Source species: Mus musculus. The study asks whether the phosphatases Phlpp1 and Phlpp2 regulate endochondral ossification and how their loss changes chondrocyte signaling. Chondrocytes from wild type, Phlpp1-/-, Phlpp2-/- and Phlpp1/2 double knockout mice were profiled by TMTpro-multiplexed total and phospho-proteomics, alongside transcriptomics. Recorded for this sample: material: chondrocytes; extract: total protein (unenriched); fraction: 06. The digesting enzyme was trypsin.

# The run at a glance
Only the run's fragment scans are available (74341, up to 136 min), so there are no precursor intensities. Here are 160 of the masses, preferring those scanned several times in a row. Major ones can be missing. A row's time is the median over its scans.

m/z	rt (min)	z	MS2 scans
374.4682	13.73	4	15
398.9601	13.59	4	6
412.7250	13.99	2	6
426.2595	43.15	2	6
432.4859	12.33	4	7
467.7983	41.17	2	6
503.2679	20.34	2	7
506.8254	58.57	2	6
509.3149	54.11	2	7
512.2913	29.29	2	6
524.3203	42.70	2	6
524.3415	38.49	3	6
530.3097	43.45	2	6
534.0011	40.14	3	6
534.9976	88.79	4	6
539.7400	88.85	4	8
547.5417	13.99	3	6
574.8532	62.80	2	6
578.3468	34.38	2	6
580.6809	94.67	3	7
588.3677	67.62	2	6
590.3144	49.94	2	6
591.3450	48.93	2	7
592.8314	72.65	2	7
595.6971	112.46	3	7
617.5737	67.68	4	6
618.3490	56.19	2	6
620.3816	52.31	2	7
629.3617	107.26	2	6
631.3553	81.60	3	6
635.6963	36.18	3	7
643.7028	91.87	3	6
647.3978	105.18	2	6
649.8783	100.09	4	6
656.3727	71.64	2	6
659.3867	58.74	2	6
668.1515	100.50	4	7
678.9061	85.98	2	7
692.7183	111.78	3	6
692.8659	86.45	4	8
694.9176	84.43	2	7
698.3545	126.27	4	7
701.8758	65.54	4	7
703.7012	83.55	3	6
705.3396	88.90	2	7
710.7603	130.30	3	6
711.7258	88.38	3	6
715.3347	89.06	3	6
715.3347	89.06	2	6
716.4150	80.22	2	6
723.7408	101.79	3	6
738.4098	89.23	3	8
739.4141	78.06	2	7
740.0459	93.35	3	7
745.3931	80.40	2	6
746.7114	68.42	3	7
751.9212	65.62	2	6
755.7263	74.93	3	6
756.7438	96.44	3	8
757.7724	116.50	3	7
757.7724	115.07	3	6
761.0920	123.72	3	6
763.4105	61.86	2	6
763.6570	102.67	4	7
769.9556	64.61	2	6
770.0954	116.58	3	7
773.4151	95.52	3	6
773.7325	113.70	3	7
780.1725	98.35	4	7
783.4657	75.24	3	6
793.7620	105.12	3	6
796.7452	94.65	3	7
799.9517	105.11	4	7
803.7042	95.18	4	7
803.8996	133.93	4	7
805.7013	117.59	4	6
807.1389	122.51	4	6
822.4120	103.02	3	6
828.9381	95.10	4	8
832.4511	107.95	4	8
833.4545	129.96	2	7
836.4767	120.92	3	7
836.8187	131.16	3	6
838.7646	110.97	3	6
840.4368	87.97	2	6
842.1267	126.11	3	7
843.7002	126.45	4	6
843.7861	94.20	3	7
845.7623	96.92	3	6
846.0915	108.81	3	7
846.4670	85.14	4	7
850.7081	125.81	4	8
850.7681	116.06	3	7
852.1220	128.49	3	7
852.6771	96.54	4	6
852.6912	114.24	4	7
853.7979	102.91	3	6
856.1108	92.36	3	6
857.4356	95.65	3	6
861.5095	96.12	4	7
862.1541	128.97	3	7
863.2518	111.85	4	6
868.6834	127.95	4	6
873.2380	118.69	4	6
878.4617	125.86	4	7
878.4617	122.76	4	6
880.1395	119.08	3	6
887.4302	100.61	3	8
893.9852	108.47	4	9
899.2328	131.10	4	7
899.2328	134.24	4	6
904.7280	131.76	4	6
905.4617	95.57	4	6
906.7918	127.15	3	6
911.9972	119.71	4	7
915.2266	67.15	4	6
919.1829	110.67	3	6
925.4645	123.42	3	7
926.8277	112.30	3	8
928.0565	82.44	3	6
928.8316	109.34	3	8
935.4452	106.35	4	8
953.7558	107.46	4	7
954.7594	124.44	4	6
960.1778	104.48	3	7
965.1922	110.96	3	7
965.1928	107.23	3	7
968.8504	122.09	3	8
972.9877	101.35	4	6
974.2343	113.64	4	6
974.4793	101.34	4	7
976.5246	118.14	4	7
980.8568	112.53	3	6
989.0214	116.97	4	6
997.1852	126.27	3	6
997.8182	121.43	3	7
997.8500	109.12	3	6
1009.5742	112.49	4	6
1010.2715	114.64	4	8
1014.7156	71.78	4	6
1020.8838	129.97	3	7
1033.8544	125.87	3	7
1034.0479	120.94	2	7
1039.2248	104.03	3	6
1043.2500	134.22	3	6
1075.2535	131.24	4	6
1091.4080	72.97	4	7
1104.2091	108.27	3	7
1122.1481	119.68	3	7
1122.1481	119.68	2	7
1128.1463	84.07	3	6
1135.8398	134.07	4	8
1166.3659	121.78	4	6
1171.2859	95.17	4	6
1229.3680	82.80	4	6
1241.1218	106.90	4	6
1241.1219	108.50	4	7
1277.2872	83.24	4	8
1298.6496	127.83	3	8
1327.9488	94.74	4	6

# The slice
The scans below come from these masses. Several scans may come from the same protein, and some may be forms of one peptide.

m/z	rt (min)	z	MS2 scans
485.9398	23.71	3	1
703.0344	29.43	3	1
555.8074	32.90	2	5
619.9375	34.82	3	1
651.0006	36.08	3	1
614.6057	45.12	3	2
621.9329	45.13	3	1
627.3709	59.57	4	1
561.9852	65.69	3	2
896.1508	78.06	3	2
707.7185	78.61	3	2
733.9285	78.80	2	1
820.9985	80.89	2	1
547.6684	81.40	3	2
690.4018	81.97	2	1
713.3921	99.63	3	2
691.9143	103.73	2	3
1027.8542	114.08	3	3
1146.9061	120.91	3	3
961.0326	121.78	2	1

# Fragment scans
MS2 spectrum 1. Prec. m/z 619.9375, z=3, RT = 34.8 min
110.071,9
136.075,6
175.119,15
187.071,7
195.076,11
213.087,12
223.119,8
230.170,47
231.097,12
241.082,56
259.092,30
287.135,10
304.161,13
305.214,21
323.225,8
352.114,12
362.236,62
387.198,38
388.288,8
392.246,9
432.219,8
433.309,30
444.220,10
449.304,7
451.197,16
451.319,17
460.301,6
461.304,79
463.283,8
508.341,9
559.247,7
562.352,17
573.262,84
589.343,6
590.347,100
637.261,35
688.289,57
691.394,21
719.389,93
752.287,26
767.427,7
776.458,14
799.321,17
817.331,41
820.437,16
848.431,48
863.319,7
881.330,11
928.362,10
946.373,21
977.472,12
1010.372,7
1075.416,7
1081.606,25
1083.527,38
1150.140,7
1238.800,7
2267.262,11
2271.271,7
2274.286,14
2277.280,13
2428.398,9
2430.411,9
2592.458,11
Match: [TMTpro]-GVEEEEEDGEM[Oxidation]RE
Confidence: 0.99
Protein: Small nuclear ribonucleoprotein F (Snrpf, P62307)
Explained peaks: 187.071 = internal-GE; 231.097 = internal-EE-28; 241.082 = internal-EE-18; 259.092 = internal-EE; 287.135 = y2-17; 304.161 = y2; 305.214 = whole tag; 362.236 = b1; 387.198 = y3-64; 433.309 = a2; 451.197 = y3; 461.304 = b2; 562.352 = a3; 573.262 = y5-64; 590.347 = b3; 637.261 = y5; 688.289 = y6-64; 691.394 = a4; 719.389 = b4; 752.287 = y6; 817.331 = y7-64; 820.437 = a5; 848.431 = b5; 863.319 = y7-18; 881.330 = y7; 946.373 = y8-64; 977.472 = b6; 1010.372 = y8; 1075.416 = y9-64

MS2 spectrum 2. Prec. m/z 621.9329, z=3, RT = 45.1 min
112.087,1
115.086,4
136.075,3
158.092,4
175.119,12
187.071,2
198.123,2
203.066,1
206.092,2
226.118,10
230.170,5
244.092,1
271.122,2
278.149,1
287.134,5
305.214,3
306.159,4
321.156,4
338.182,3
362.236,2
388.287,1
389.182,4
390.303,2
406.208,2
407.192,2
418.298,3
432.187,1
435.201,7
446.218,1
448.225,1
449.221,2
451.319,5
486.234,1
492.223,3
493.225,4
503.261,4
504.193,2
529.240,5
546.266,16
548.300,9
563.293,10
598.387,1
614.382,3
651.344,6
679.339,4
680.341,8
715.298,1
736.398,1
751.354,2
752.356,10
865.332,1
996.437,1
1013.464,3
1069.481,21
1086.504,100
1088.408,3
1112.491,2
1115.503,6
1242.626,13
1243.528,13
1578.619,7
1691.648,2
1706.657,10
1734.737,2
Match: [TMTpro]-GVEEEEEDGEMRE + a sodium ion in place of a proton (+21.982 Da) (site open)
Confidence: 0.40
Protein: Small nuclear ribonucleoprotein F (Snrpf, P62307), if the peptide is right
Explained peaks: 112.087 = immonium R-17; 287.134 = y2-17; 305.214 = whole tag; 362.236 = b1; 435.201 = y3; 865.332 = y7; 1243.528 = b8

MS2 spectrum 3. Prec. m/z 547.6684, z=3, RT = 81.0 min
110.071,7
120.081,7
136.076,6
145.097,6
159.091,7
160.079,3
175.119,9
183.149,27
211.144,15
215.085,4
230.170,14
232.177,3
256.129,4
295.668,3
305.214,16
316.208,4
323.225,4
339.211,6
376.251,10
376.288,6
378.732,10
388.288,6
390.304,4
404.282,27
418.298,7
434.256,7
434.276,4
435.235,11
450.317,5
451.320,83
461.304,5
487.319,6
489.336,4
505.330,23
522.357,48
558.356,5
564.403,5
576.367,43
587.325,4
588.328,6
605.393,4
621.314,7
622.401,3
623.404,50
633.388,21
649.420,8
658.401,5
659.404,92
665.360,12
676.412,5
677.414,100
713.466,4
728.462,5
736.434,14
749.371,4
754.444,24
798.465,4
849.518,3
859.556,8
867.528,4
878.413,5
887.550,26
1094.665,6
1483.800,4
Match: [TMTpro]-VTATPLMTAK[TMTpro]
Confidence: 0.99
Protein: Pre-rRNA-processing protein TSR2 homolog (Tsr2, Q8C8T8)
Explained peaks: 183.149 = internal-PL-28; 211.144 = internal-PL; 305.214 = whole tag; 376.288 = a1; 404.282 = b1; 451.320 = y1; 487.319 = b2-18; 505.330 = b2; 522.357 = y2; 558.356 = b3-18; 576.367 = b3; 605.393 = y3-18; 623.404 = y3; 649.420 = a4; 659.404 = b4-18; 677.414 = b4; 736.434 = y4-18; 754.444 = y4; 849.518 = y5-18; 859.556 = a6; 867.528 = y5; 887.550 = b6
Likely also present: [TMTpro]-AMTGVEQWPYR (3+, m/z 547.95): 175.119 = y1; 435.235 = y3; 621.314 = y4; 665.360 = b4; 749.371 = y5; 878.413 = y6

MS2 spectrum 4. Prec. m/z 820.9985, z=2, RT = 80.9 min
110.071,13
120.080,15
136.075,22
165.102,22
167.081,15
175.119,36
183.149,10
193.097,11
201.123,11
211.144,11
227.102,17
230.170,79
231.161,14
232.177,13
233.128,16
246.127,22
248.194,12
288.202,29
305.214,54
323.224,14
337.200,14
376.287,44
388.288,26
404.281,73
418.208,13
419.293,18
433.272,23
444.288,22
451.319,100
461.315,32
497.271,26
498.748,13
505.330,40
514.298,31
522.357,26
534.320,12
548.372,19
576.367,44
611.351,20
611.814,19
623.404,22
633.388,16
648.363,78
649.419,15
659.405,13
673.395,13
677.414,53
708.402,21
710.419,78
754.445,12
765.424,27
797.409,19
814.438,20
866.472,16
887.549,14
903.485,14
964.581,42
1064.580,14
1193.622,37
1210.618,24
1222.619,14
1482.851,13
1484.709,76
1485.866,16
The same neutral mass as scan 3, at another charge and at about the same time. Recurring here: that scan's b2, b3, b4, b6, y1, y2, y3 and y4.
Match: [TMTpro]-VTATPLMTAK[TMTpro]
Confidence: 0.99
Protein: Pre-rRNA-processing protein TSR2 homolog (Tsr2, Q8C8T8)
Explained peaks: 305.214 = whole tag; 376.287 = a1; 404.281 = b1; 451.319 = y1; 505.330 = b2; 522.357 = y2; 548.372 = a3; 576.367 = b3; 623.404 = y3; 649.419 = a4; 659.405 = b4-18; 677.414 = b4; 754.445 = y4; 887.549 = b6; 964.581 = y6

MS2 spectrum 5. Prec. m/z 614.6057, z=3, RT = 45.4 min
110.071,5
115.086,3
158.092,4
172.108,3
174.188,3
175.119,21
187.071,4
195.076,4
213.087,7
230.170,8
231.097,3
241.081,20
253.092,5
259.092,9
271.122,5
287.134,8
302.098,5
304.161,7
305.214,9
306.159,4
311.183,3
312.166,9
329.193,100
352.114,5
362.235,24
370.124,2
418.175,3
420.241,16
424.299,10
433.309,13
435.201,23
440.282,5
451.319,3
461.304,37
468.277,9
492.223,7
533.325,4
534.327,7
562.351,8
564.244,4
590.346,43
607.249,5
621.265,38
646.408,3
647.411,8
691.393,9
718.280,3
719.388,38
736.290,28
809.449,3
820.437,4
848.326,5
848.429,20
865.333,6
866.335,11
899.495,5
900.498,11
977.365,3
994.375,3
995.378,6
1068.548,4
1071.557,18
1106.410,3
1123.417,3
Against scan 1, this peptide measures about 16.00 Da lighter. The peaks in common include that scan's b1, b2, b3, b4, b5 and y2. Shifted by that mass: scan 1's y3 to 435.201, y5 to 621.265, y6 to 736.290, y7 to 865.333, y8 to 994.375.
Match: [TMTpro]-GVEEEEEDGEMRE
Confidence: 0.99
Protein: Small nuclear ribonucleoprotein F (Snrpf, P62307)
Explained peaks: 187.071 = internal-GE; 231.097 = internal-EE-28; 241.081 = internal-EE-18; 259.092 = internal-EE; 287.134 = y2-17; 302.098 = internal-EDG; 304.161 = y2; 305.214 = whole tag; 362.235 = b1; 418.175 = y3-17; 433.309 = a2; 435.201 = y3; 461.304 = b2; 562.351 = a3; 564.244 = y4; 590.346 = b3; 621.265 = y5; 691.393 = a4; 718.280 = y6-18; 719.388 = b4; 736.290 = y6; 820.437 = a5; 848.429 = b5; 865.333 = y7; 994.375 = y8; 1123.417 = y9

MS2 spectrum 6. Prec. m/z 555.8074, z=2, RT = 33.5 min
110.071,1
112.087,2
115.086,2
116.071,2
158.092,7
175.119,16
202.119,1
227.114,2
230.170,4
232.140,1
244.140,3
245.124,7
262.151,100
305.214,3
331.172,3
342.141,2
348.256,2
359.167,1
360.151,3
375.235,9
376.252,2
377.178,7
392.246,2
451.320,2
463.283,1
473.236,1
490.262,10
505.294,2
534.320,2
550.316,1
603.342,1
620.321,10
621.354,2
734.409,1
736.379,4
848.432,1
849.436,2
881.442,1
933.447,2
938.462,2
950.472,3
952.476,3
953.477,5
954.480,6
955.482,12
Match: [TMTpro]-SASADLSR
Confidence: 0.99
Protein: Microtubule-associated protein 4 (Map4, P27546)
Explained peaks: 112.087 = immonium R-17; 158.092 = y1-17; 175.119 = y1; 244.140 = y2-18; 245.124 = y2-17; 262.151 = y2; 305.214 = whole tag; 375.235 = y3; 392.246 = b1; 463.283 = b2; 473.236 = y4-17; 490.262 = y4; 550.316 = b3; 603.342 = b4-18; 621.354 = b4; 736.379 = b5

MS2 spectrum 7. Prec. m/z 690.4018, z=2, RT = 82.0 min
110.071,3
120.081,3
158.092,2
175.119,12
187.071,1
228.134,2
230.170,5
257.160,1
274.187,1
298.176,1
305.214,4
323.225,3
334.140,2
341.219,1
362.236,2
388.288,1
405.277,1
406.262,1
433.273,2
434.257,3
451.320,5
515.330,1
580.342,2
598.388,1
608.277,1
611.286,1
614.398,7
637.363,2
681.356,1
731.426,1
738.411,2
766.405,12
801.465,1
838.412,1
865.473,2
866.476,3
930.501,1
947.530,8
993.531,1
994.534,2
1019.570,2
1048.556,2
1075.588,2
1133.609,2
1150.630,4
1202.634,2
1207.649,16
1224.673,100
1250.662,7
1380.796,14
Match: [TMTpro]-GAFGEVQLVR
Confidence: 0.99
Protein: Rho-associated protein kinase 2 (Rock2, P70336) (or a close relative)
Explained peaks: 120.081 = immonium F; 158.092 = y1-17; 175.119 = y1; 257.160 = y2-17; 274.187 = y2; 305.214 = whole tag; 334.140 = internal-FGE; 341.219 = internal-VQL; 362.236 = b1; 405.277 = a2; 433.273 = b2; 515.330 = y4; 580.342 = b3; 614.398 = y5; 637.363 = b4; 738.411 = a5; 766.405 = b5; 865.473 = b6; 930.501 = y8-17; 947.530 = y8; 993.531 = b7

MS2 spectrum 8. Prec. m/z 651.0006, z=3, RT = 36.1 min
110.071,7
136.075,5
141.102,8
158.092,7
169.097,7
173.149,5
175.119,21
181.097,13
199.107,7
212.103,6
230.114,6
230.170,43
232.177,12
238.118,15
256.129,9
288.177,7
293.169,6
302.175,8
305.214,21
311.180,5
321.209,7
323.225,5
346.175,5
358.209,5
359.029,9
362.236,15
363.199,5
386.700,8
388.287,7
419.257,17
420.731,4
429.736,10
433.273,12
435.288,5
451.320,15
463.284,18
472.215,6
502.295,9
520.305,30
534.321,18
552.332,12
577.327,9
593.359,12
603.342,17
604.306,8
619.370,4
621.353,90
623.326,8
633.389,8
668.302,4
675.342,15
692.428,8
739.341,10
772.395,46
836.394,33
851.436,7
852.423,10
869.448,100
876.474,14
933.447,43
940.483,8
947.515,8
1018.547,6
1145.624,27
Match: [TMTpro]-NTTPTGAAPPAGM[Oxidation]TSTR
Confidence: 0.99
Protein: Microtubule-associated protein 4 (Map4, P27546)
Explained peaks: 158.092 = y1-17; 175.119 = y1; 212.103 = internal-TGA-18; 230.114 = internal-TGA; 238.118 = internal-PTG-18; 256.129 = internal-PTG; 305.214 = whole tag; 346.175 = y3-17; 363.199 = y3; 419.257 = b1; 502.295 = b2-18; 520.305 = b2; 593.359 = a3; 603.342 = b3-18; 604.306 = y6-64; 621.353 = b3; 668.302 = y6; 675.342 = y7-64; 739.341 = y7; 772.395 = y8-64; 836.394 = y8; 869.448 = y9-64; 876.474 = b6; 933.447 = y9; 940.483 = y10-64; 947.515 = b7; 1018.547 = b8

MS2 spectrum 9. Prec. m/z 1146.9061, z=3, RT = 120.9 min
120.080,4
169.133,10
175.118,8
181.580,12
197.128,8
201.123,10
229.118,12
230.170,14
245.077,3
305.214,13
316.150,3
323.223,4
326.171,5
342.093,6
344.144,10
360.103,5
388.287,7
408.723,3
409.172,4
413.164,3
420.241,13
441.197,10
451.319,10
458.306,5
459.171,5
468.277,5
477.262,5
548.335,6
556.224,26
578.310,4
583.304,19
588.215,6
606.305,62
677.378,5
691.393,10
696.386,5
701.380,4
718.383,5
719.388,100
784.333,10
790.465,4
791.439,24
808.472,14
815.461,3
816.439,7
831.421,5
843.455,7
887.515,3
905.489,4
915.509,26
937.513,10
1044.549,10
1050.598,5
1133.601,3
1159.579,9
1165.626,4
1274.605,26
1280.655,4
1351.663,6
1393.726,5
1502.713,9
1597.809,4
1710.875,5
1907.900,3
Match: [TMTpro]-DGELPVEDDIDLSDVELDDLEK[TMTpro]DEL
Confidence: 0.99
Protein: Protein disulfide-isomerase A6 (Pdia6, Q922R8)
Explained peaks: 169.133 = internal-PV-28; 197.128 = internal-PV; 201.123 = internal-LS; 229.118 = internal-VE; 245.077 = internal-ED; 305.214 = whole tag; 316.150 = internal-DLS; 326.171 = internal-PVE; 342.093 = internal-EDD-18; 344.144 = internal-VED; 360.103 = internal-EDD; 420.241 = b1; 441.197 = internal-PVED; 459.171 = internal-VEDD; 477.262 = b2; 548.335 = internal-K[TMTpro]D; 556.224 = internal-PVEDD; 578.310 = a3; 606.305 = b3; 677.378 = internal-EK[TMTpro]D; 691.393 = a4; 701.380 = b4-18; 719.388 = b4; 790.465 = y4-18; 791.439 = y4-17; 808.472 = y4; 816.439 = b5; 887.515 = a6; 915.509 = b6; 937.513 = y5; 1044.549 = b7; 1050.598 = y6; 1159.579 = b8; 1165.626 = y7; 1274.605 = b9; 1280.655 = y8; 1351.663 = y21-18^2; 1393.726 = y9; 1502.713 = b11

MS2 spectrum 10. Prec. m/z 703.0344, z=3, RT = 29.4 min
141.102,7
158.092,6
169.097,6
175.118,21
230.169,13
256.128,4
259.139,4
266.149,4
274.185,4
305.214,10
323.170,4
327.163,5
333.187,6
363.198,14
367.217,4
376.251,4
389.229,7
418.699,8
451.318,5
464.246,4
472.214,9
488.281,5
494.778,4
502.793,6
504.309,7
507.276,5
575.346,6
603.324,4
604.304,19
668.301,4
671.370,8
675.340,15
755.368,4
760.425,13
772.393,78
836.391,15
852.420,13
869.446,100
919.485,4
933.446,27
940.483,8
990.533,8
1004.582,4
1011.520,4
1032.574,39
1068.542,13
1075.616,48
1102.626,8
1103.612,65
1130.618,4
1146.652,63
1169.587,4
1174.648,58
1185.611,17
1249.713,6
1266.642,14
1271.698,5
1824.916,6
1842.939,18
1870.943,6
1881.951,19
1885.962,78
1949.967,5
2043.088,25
Compared with scan 8, this peptide measures about 156.10 Da heavier. Recurring here: that scan's y1, y3, y6, y8 and y9. Moved by the same mass: that scan's b6 to 1032.574 (b7 here), b7 to 1103.612 (b8 here), b8 to 1174.648 (b9 here).
Match: [TMTpro]-RNTTPTGAAPPAGM[Oxidation]TSTR
Confidence: 0.99
Protein: Microtubule-associated protein 4 (Map4, P27546)
Explained peaks: 158.092 = y1-17; 175.118 = y1; 256.128 = internal-PTG; 259.139 = y2-17; 266.149 = internal-APP; 305.214 = whole tag; 323.170 = internal-PPAG; 327.163 = internal-PTGA; 363.198 = y3; 389.229 = b4^2; 418.699 = y8^2; 464.246 = y4; 488.281 = b6^2; 604.304 = y6-64; 668.301 = y6; 675.340 = y7-64; 760.425 = b4-17; 772.393 = y8-64; 836.391 = y8; 869.446 = y9-64; 933.446 = y9; 940.483 = y10-64; 1004.582 = a7; 1011.520 = y11-64; 1032.574 = b7; 1068.542 = y12-64; 1075.616 = a8; 1103.612 = b8; 1146.652 = a9; 1169.587 = y13-64; 1174.648 = b9; 1266.642 = y14-64; 1271.698 = b10

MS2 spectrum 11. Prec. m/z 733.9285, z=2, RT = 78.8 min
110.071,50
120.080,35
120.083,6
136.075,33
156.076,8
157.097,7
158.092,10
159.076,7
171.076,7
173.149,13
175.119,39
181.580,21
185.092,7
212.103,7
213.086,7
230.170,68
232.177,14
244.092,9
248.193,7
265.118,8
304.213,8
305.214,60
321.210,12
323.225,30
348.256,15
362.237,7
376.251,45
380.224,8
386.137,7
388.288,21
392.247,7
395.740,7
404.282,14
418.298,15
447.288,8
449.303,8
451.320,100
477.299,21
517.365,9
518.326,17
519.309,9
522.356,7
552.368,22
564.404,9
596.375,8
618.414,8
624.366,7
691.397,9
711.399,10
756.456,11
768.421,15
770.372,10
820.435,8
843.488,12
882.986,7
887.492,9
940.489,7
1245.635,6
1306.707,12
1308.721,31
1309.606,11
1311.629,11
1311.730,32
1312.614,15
Match: [TMTpro]-ATFSGFTK[TMTpro]
Confidence: 0.99
Protein: Protein C-ets-1 (Ets1, P27577)
Explained peaks: 120.080 = immonium F; 305.214 = whole tag; 348.256 = a1; 376.251 = b1; 449.303 = a2; 451.320 = y1; 477.299 = b2; 552.368 = y2; 596.375 = a3; 624.366 = b3; 711.399 = b4; 756.456 = y4; 768.421 = b5; 843.488 = y5

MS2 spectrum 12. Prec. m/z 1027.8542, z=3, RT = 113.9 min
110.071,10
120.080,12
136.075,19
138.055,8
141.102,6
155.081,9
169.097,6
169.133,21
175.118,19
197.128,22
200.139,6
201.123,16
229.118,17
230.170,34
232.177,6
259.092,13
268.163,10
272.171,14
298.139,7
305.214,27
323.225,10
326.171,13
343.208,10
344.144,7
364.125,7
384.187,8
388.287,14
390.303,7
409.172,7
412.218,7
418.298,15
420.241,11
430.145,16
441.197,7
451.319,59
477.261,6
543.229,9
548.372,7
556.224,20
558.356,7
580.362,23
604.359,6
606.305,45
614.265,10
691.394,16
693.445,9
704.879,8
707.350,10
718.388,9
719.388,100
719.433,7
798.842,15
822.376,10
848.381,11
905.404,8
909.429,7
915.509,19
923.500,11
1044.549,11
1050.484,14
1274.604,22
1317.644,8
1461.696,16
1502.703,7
Against scan 9, this peptide measures about 357.16 Da lighter. Recurring here: scan 9's b1, b2, b3, b4, b6, b7, b9 and b11. Shifted by that mass: scan 9's y4 to 451.319 (y1 here), y5 to 580.362 (y2 here), y6 to 693.445 (y3 here), y8 to 923.500 (y5 here).
Match: [TMTpro]-DGELPVEDDIDLSDVELDDLEK[TMTpro]
Confidence: 0.99
Protein: Protein disulfide-isomerase A6 (Pdia6, Q922R8)
Explained peaks: 305.214 = whole tag; 326.171 = internal-PVE; 344.144 = internal-VED; 420.241 = b1; 441.197 = internal-PVED; 451.319 = y1; 477.261 = b2; 556.224 = internal-PVEDD; 580.362 = y2; 606.305 = b3; 691.394 = a4; 693.445 = y3; 719.388 = b4; 915.509 = b6; 923.500 = y5; 1044.549 = b7; 1274.604 = b9; 1502.703 = b11

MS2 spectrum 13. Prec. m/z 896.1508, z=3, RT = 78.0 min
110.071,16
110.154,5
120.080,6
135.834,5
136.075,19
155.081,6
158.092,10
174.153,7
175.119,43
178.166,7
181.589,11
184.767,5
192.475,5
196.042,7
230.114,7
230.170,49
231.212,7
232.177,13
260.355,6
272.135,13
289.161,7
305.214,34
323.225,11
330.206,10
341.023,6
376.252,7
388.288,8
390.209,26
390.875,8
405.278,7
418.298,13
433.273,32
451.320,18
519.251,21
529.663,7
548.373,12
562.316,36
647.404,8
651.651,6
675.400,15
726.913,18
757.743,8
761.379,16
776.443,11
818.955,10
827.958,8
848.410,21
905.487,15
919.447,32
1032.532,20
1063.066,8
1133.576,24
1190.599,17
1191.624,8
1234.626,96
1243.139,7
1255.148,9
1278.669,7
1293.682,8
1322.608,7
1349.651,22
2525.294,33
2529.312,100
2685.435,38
Match: [TMTpro]-QELTEK[TMTpro]DTTIASLEETNR
Confidence: 0.99
Protein: Rho-associated protein kinase 2 (Rock2, P70336)
Explained peaks: 158.092 = y1-17; 175.119 = y1; 272.135 = y2-17; 289.161 = y2; 305.214 = whole tag; 390.209 = y3; 405.278 = a1; 433.273 = b1; 519.251 = y4; 562.316 = b2; 647.404 = a3; 675.400 = b3; 726.913 = b7^2; 761.379 = y6; 776.443 = b4; 818.955 = b9-18^2; 827.958 = b9^2; 848.410 = y7; 905.487 = b5; 919.447 = y8; 1032.532 = y9; 1063.066 = y16^2; 1133.576 = y10; 1234.626 = y11; 1349.651 = y12

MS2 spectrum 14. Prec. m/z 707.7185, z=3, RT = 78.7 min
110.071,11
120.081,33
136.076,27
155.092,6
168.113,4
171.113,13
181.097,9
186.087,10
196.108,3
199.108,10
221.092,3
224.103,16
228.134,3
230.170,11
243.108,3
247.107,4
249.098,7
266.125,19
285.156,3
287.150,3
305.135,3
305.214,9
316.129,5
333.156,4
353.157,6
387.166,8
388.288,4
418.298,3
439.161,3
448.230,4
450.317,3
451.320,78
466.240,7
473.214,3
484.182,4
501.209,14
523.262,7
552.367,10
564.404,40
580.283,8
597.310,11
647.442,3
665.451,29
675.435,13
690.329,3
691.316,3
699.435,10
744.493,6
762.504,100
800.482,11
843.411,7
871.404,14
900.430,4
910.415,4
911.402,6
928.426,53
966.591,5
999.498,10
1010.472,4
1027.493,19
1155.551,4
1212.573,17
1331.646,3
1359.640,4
Match: HQSLGGQYGVQGFPTIK[TMTpro]
Confidence: 0.99
Protein: Protein disulfide-isomerase A6 (Pdia6, Q922R8)
Explained peaks: 110.071 = immonium H; 120.081 = immonium F; 136.076 = immonium Y; 171.113 = internal-LG; 181.097 = internal-PT-18; 186.087 = internal-GQ; 199.108 = internal-PT; 221.092 = internal-YG; 228.134 = internal-VQ; 243.108 = internal-GGQ; 249.098 = b2-17; 266.125 = b2; 285.156 = internal-GVQ; 305.214 = whole tag; 333.156 = internal-QGF; 353.157 = b3; 448.230 = b4-18; 451.320 = y1; 466.240 = b4; 523.262 = b5; 564.404 = y2; 580.283 = b6; 647.442 = y3-18; 665.451 = y3; 690.329 = b7-18; 691.316 = b7-17; 744.493 = y4-18; 762.504 = y4; 843.411 = a8; 871.404 = b8; 900.430 = a9; 910.415 = b9-18; 911.402 = b9-17; 928.426 = b9; 966.591 = y6; 999.498 = a10; 1010.472 = b10-17; 1027.493 = b10; 1155.551 = b11; 1212.573 = b12; 1331.646 = a13; 1359.640 = b13

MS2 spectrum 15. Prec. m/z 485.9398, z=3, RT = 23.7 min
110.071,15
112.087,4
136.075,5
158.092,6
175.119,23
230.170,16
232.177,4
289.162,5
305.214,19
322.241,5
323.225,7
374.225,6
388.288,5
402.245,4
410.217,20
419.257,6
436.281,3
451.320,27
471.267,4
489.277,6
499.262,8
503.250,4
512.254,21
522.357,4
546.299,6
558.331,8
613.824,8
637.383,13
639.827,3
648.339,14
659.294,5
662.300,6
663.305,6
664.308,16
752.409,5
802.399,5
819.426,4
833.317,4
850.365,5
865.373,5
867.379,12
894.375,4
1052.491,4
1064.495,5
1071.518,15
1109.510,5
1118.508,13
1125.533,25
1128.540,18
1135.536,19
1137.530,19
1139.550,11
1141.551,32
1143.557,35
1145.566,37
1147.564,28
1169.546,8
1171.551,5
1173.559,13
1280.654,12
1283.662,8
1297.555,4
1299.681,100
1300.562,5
Match: [TMTpro]-NREDGEK[TMTpro]
Confidence: 0.90
Protein: Polycomb protein Suz12 (Suz12, Q80U70)
Explained peaks: 112.087 = immonium R-17; 305.214 = whole tag; 410.217 = b4^2; 419.257 = b1; 451.320 = y1; 503.250 = b6^2; 558.331 = b2-17; 637.383 = y3; 752.409 = y4; 802.399 = b4-17; 819.426 = b4

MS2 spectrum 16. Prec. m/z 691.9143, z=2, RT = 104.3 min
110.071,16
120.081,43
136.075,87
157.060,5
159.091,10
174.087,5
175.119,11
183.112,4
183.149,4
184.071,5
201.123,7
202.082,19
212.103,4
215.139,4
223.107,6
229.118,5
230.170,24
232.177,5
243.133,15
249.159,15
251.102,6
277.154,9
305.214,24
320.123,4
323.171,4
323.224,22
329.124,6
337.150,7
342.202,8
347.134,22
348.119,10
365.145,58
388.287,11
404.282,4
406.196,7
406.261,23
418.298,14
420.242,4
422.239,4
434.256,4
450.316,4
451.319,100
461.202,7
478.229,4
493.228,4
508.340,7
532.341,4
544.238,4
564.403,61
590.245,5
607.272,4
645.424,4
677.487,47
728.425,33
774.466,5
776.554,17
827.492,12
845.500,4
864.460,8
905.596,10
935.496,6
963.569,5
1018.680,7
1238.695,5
Match: NSYLEVLLK[TMTpro]
Confidence: 0.99
Protein: Protein disulfide-isomerase A6 (Pdia6, Q922R8)
Explained peaks: 136.075 = immonium Y; 174.087 = a2; 184.071 = b2-18; 201.123 = internal-EV-28; 202.082 = b2; 215.139 = internal-LE-28; 223.107 = internal-SY-28; 229.118 = internal-EV; 243.133 = internal-LE; 249.159 = internal-YL-28; 251.102 = internal-SY; 277.154 = internal-YL; 305.214 = whole tag; 337.150 = a3; 342.202 = internal-LEV; 347.134 = b3-18; 348.119 = b3-17; 365.145 = b3; 406.196 = internal-YLE; 451.319 = y1; 461.202 = b4-17; 478.229 = b4; 493.228 = internal-SYLE; 564.403 = y2; 590.245 = b5-17; 607.272 = b5; 677.487 = y3; 776.554 = y4; 905.596 = y5; 1018.680 = y6

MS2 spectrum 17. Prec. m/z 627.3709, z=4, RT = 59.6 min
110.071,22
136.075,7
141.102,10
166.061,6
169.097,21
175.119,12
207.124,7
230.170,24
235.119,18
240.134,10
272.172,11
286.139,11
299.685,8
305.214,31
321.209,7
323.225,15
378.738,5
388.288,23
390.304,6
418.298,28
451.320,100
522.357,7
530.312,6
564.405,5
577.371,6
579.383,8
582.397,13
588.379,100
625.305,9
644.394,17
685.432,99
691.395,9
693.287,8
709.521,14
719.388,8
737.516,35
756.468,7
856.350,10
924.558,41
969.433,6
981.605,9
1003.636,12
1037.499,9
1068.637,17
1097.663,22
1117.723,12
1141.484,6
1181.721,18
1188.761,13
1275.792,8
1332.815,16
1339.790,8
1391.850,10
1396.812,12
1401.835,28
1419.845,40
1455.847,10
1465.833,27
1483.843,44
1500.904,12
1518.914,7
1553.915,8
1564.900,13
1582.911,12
Match: [TMTpro]-K[TMTpro]PM[Oxidation]SLASGSVPAAPHK[TMTpro]
Confidence: 0.99
Protein: Microtubule-associated protein 4 (Map4, P27546)
Explained peaks: 110.071 = immonium H; 141.102 = internal-PA-28; 169.097 = internal-PA; 207.124 = internal-PH-28; 235.119 = internal-PH; 240.134 = internal-PAA; 305.214 = whole tag; 378.738 = y4^2; 451.320 = y1; 588.379 = y2; 685.432 = y3; 709.521 = a1; 737.516 = b1; 756.468 = y4; 924.558 = y6; 981.605 = b3; 1068.637 = b4; 1117.723 = b5-64; 1181.721 = b5; 1188.761 = b6-64; 1275.792 = b7-64; 1332.815 = b8-64; 1339.790 = b7; 1396.812 = b8; 1419.845 = b9-64; 1455.847 = a9; 1465.833 = b9-18; 1483.843 = b9; 1518.914 = b10-64; 1564.900 = b10-18; 1582.911 = b10

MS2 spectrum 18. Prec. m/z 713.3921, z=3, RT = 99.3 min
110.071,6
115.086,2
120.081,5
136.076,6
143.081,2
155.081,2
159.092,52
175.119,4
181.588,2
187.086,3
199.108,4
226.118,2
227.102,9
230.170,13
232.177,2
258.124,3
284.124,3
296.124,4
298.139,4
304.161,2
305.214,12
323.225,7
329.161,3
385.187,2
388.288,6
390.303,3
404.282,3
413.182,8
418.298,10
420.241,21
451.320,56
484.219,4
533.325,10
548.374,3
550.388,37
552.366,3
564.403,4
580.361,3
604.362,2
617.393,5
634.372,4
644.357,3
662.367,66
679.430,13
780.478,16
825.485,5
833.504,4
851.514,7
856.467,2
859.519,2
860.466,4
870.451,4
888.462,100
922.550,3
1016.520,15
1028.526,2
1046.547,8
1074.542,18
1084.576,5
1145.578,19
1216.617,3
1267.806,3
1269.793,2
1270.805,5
Match: [TMTpro]-N[Deamidated]LEPEWAAAATEVK[TMTpro]
Confidence: 0.99
Protein: Protein disulfide-isomerase A6 (Pdia6, Q922R8)
Explained peaks: 115.086 = internal-AA-28; 143.081 = internal-AA; 159.092 = immonium W; 199.108 = internal-EP-28; 227.102 = internal-EP; 258.124 = internal-WA; 305.214 = whole tag; 329.161 = internal-WAA; 413.182 = internal-PEW; 420.241 = b1; 451.320 = y1; 484.219 = internal-PEWA; 533.325 = b2; 550.388 = y2; 634.372 = a3; 644.357 = b3-18; 662.367 = b3; 679.430 = y3; 780.478 = y4; 833.504 = y5-18; 851.514 = y5; 860.466 = a5; 870.451 = b5-18; 888.462 = b5; 922.550 = y6; 1046.547 = a6; 1074.542 = b6; 1145.578 = b7; 1216.617 = b8

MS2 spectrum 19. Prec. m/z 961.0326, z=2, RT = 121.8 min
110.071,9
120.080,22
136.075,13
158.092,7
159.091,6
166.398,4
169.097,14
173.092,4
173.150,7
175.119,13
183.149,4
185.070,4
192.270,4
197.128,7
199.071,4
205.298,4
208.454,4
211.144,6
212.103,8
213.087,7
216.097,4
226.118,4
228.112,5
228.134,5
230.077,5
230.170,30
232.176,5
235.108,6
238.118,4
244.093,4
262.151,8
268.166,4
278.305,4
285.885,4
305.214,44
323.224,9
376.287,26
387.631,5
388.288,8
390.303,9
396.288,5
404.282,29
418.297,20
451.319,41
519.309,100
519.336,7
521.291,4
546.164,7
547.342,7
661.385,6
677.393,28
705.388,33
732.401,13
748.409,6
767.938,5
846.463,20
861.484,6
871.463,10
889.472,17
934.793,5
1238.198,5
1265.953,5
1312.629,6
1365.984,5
Match: no peptide assigned

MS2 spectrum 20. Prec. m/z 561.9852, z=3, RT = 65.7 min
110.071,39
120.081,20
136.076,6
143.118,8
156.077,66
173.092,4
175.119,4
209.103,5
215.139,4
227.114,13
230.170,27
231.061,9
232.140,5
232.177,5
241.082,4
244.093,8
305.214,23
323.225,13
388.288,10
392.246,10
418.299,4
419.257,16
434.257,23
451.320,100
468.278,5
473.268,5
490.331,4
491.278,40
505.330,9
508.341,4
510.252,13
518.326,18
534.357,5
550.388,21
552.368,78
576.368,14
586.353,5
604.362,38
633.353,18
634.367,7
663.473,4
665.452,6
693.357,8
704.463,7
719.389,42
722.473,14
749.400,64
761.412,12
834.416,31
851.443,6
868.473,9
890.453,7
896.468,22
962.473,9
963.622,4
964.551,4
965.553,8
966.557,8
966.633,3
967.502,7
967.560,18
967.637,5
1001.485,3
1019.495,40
Match: [TMTpro]-EGLDDQGLTK[TMTpro]
Confidence: 0.99
Protein: Polypyrimidine tract-binding protein 2 (Ptbp2, Q91Z31)
Explained peaks: 215.139 = internal-LT; 231.061 = internal-DD; 244.093 = internal-DQ; 305.214 = whole tag; 434.257 = b1; 451.320 = y1; 473.268 = b2-18; 491.278 = b2; 534.357 = y2-18; 552.368 = y2; 576.368 = a3; 586.353 = b3-18; 604.362 = b3; 665.452 = y3; 704.463 = y4-18; 719.389 = b4; 722.473 = y4; 834.416 = b5; 962.473 = b6; 965.553 = y6; 966.557 = y6 isotope; 1001.485 = b7-18; 1019.495 = b7

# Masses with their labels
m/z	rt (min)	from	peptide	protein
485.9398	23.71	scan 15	[TMTpro]-NREDGEK[TMTpro]	Suz12
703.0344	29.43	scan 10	[TMTpro]-RNTTPTGAAPPAGM[Oxidation]TSTR	Map4
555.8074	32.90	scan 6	[TMTpro]-SASADLSR	Map4
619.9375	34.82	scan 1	[TMTpro]-GVEEEEEDGEM[Oxidation]RE	Snrpf
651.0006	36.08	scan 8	[TMTpro]-NTTPTGAAPPAGM[Oxidation]TSTR	Map4
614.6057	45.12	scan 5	[TMTpro]-GVEEEEEDGEMRE	Snrpf
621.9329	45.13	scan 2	[TMTpro]-GVEEEEEDGEMRE with a sodium ion in place of a proton (+21.982 Da); the site is not settled (only a guess)	Snrpf, if the peptide is right
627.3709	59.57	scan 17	[TMTpro]-K[TMTpro]PM[Oxidation]SLASGSVPAAPHK[TMTpro]	Map4
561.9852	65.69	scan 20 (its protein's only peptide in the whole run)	[TMTpro]-EGLDDQGLTK[TMTpro]	Ptbp2 (rests on one peptide)
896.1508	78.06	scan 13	[TMTpro]-QELTEK[TMTpro]DTTIASLEETNR	Rock2
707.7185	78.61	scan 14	HQSLGGQYGVQGFPTIK[TMTpro]	Pdia6
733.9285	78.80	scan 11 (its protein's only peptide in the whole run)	[TMTpro]-ATFSGFTK[TMTpro]	Ets1 (rests on one peptide)
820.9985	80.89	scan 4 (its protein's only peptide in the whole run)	[TMTpro]-VTATPLMTAK[TMTpro]	Tsr2 (rests on one peptide)
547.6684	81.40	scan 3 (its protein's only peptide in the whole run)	[TMTpro]-VTATPLMTAK[TMTpro]	Tsr2 (rests on one peptide)
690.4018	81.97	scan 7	[TMTpro]-GAFGEVQLVR	Rock2 (or a close relative)
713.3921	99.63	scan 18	[TMTpro]-N[Deamidated]LEPEWAAAATEVK[TMTpro]	Pdia6
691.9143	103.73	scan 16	NSYLEVLLK[TMTpro]	Pdia6
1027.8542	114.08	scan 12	[TMTpro]-DGELPVEDDIDLSDVELDDLEK[TMTpro]	Pdia6
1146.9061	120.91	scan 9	[TMTpro]-DGELPVEDDIDLSDVELDDLEK[TMTpro]DEL	Pdia6
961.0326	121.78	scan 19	unlabelled	-

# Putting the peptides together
- Scans 6, 8, 10 and 17: 4 peptides of Microtubule-associated protein 4 (Map4, P27546). These scans cover residues 710-725, 826-833 and 844-861 of its 1125 residues.
- Scans 7 and 13: 2 peptides of Rho-associated protein kinase 2 (Rock2, P70336). These scans cover residues 101-110 and 959-976 of its 1388 residues. 1 of the peptides could also come from a close relative.
- Scans 9, 12, 14, 16 and 18: 5 peptides of Protein disulfide-isomerase A6 (Pdia6, Q922R8). These scans cover residues 86-102, 195-208, 314-322 and 416-440 of its 440 residues.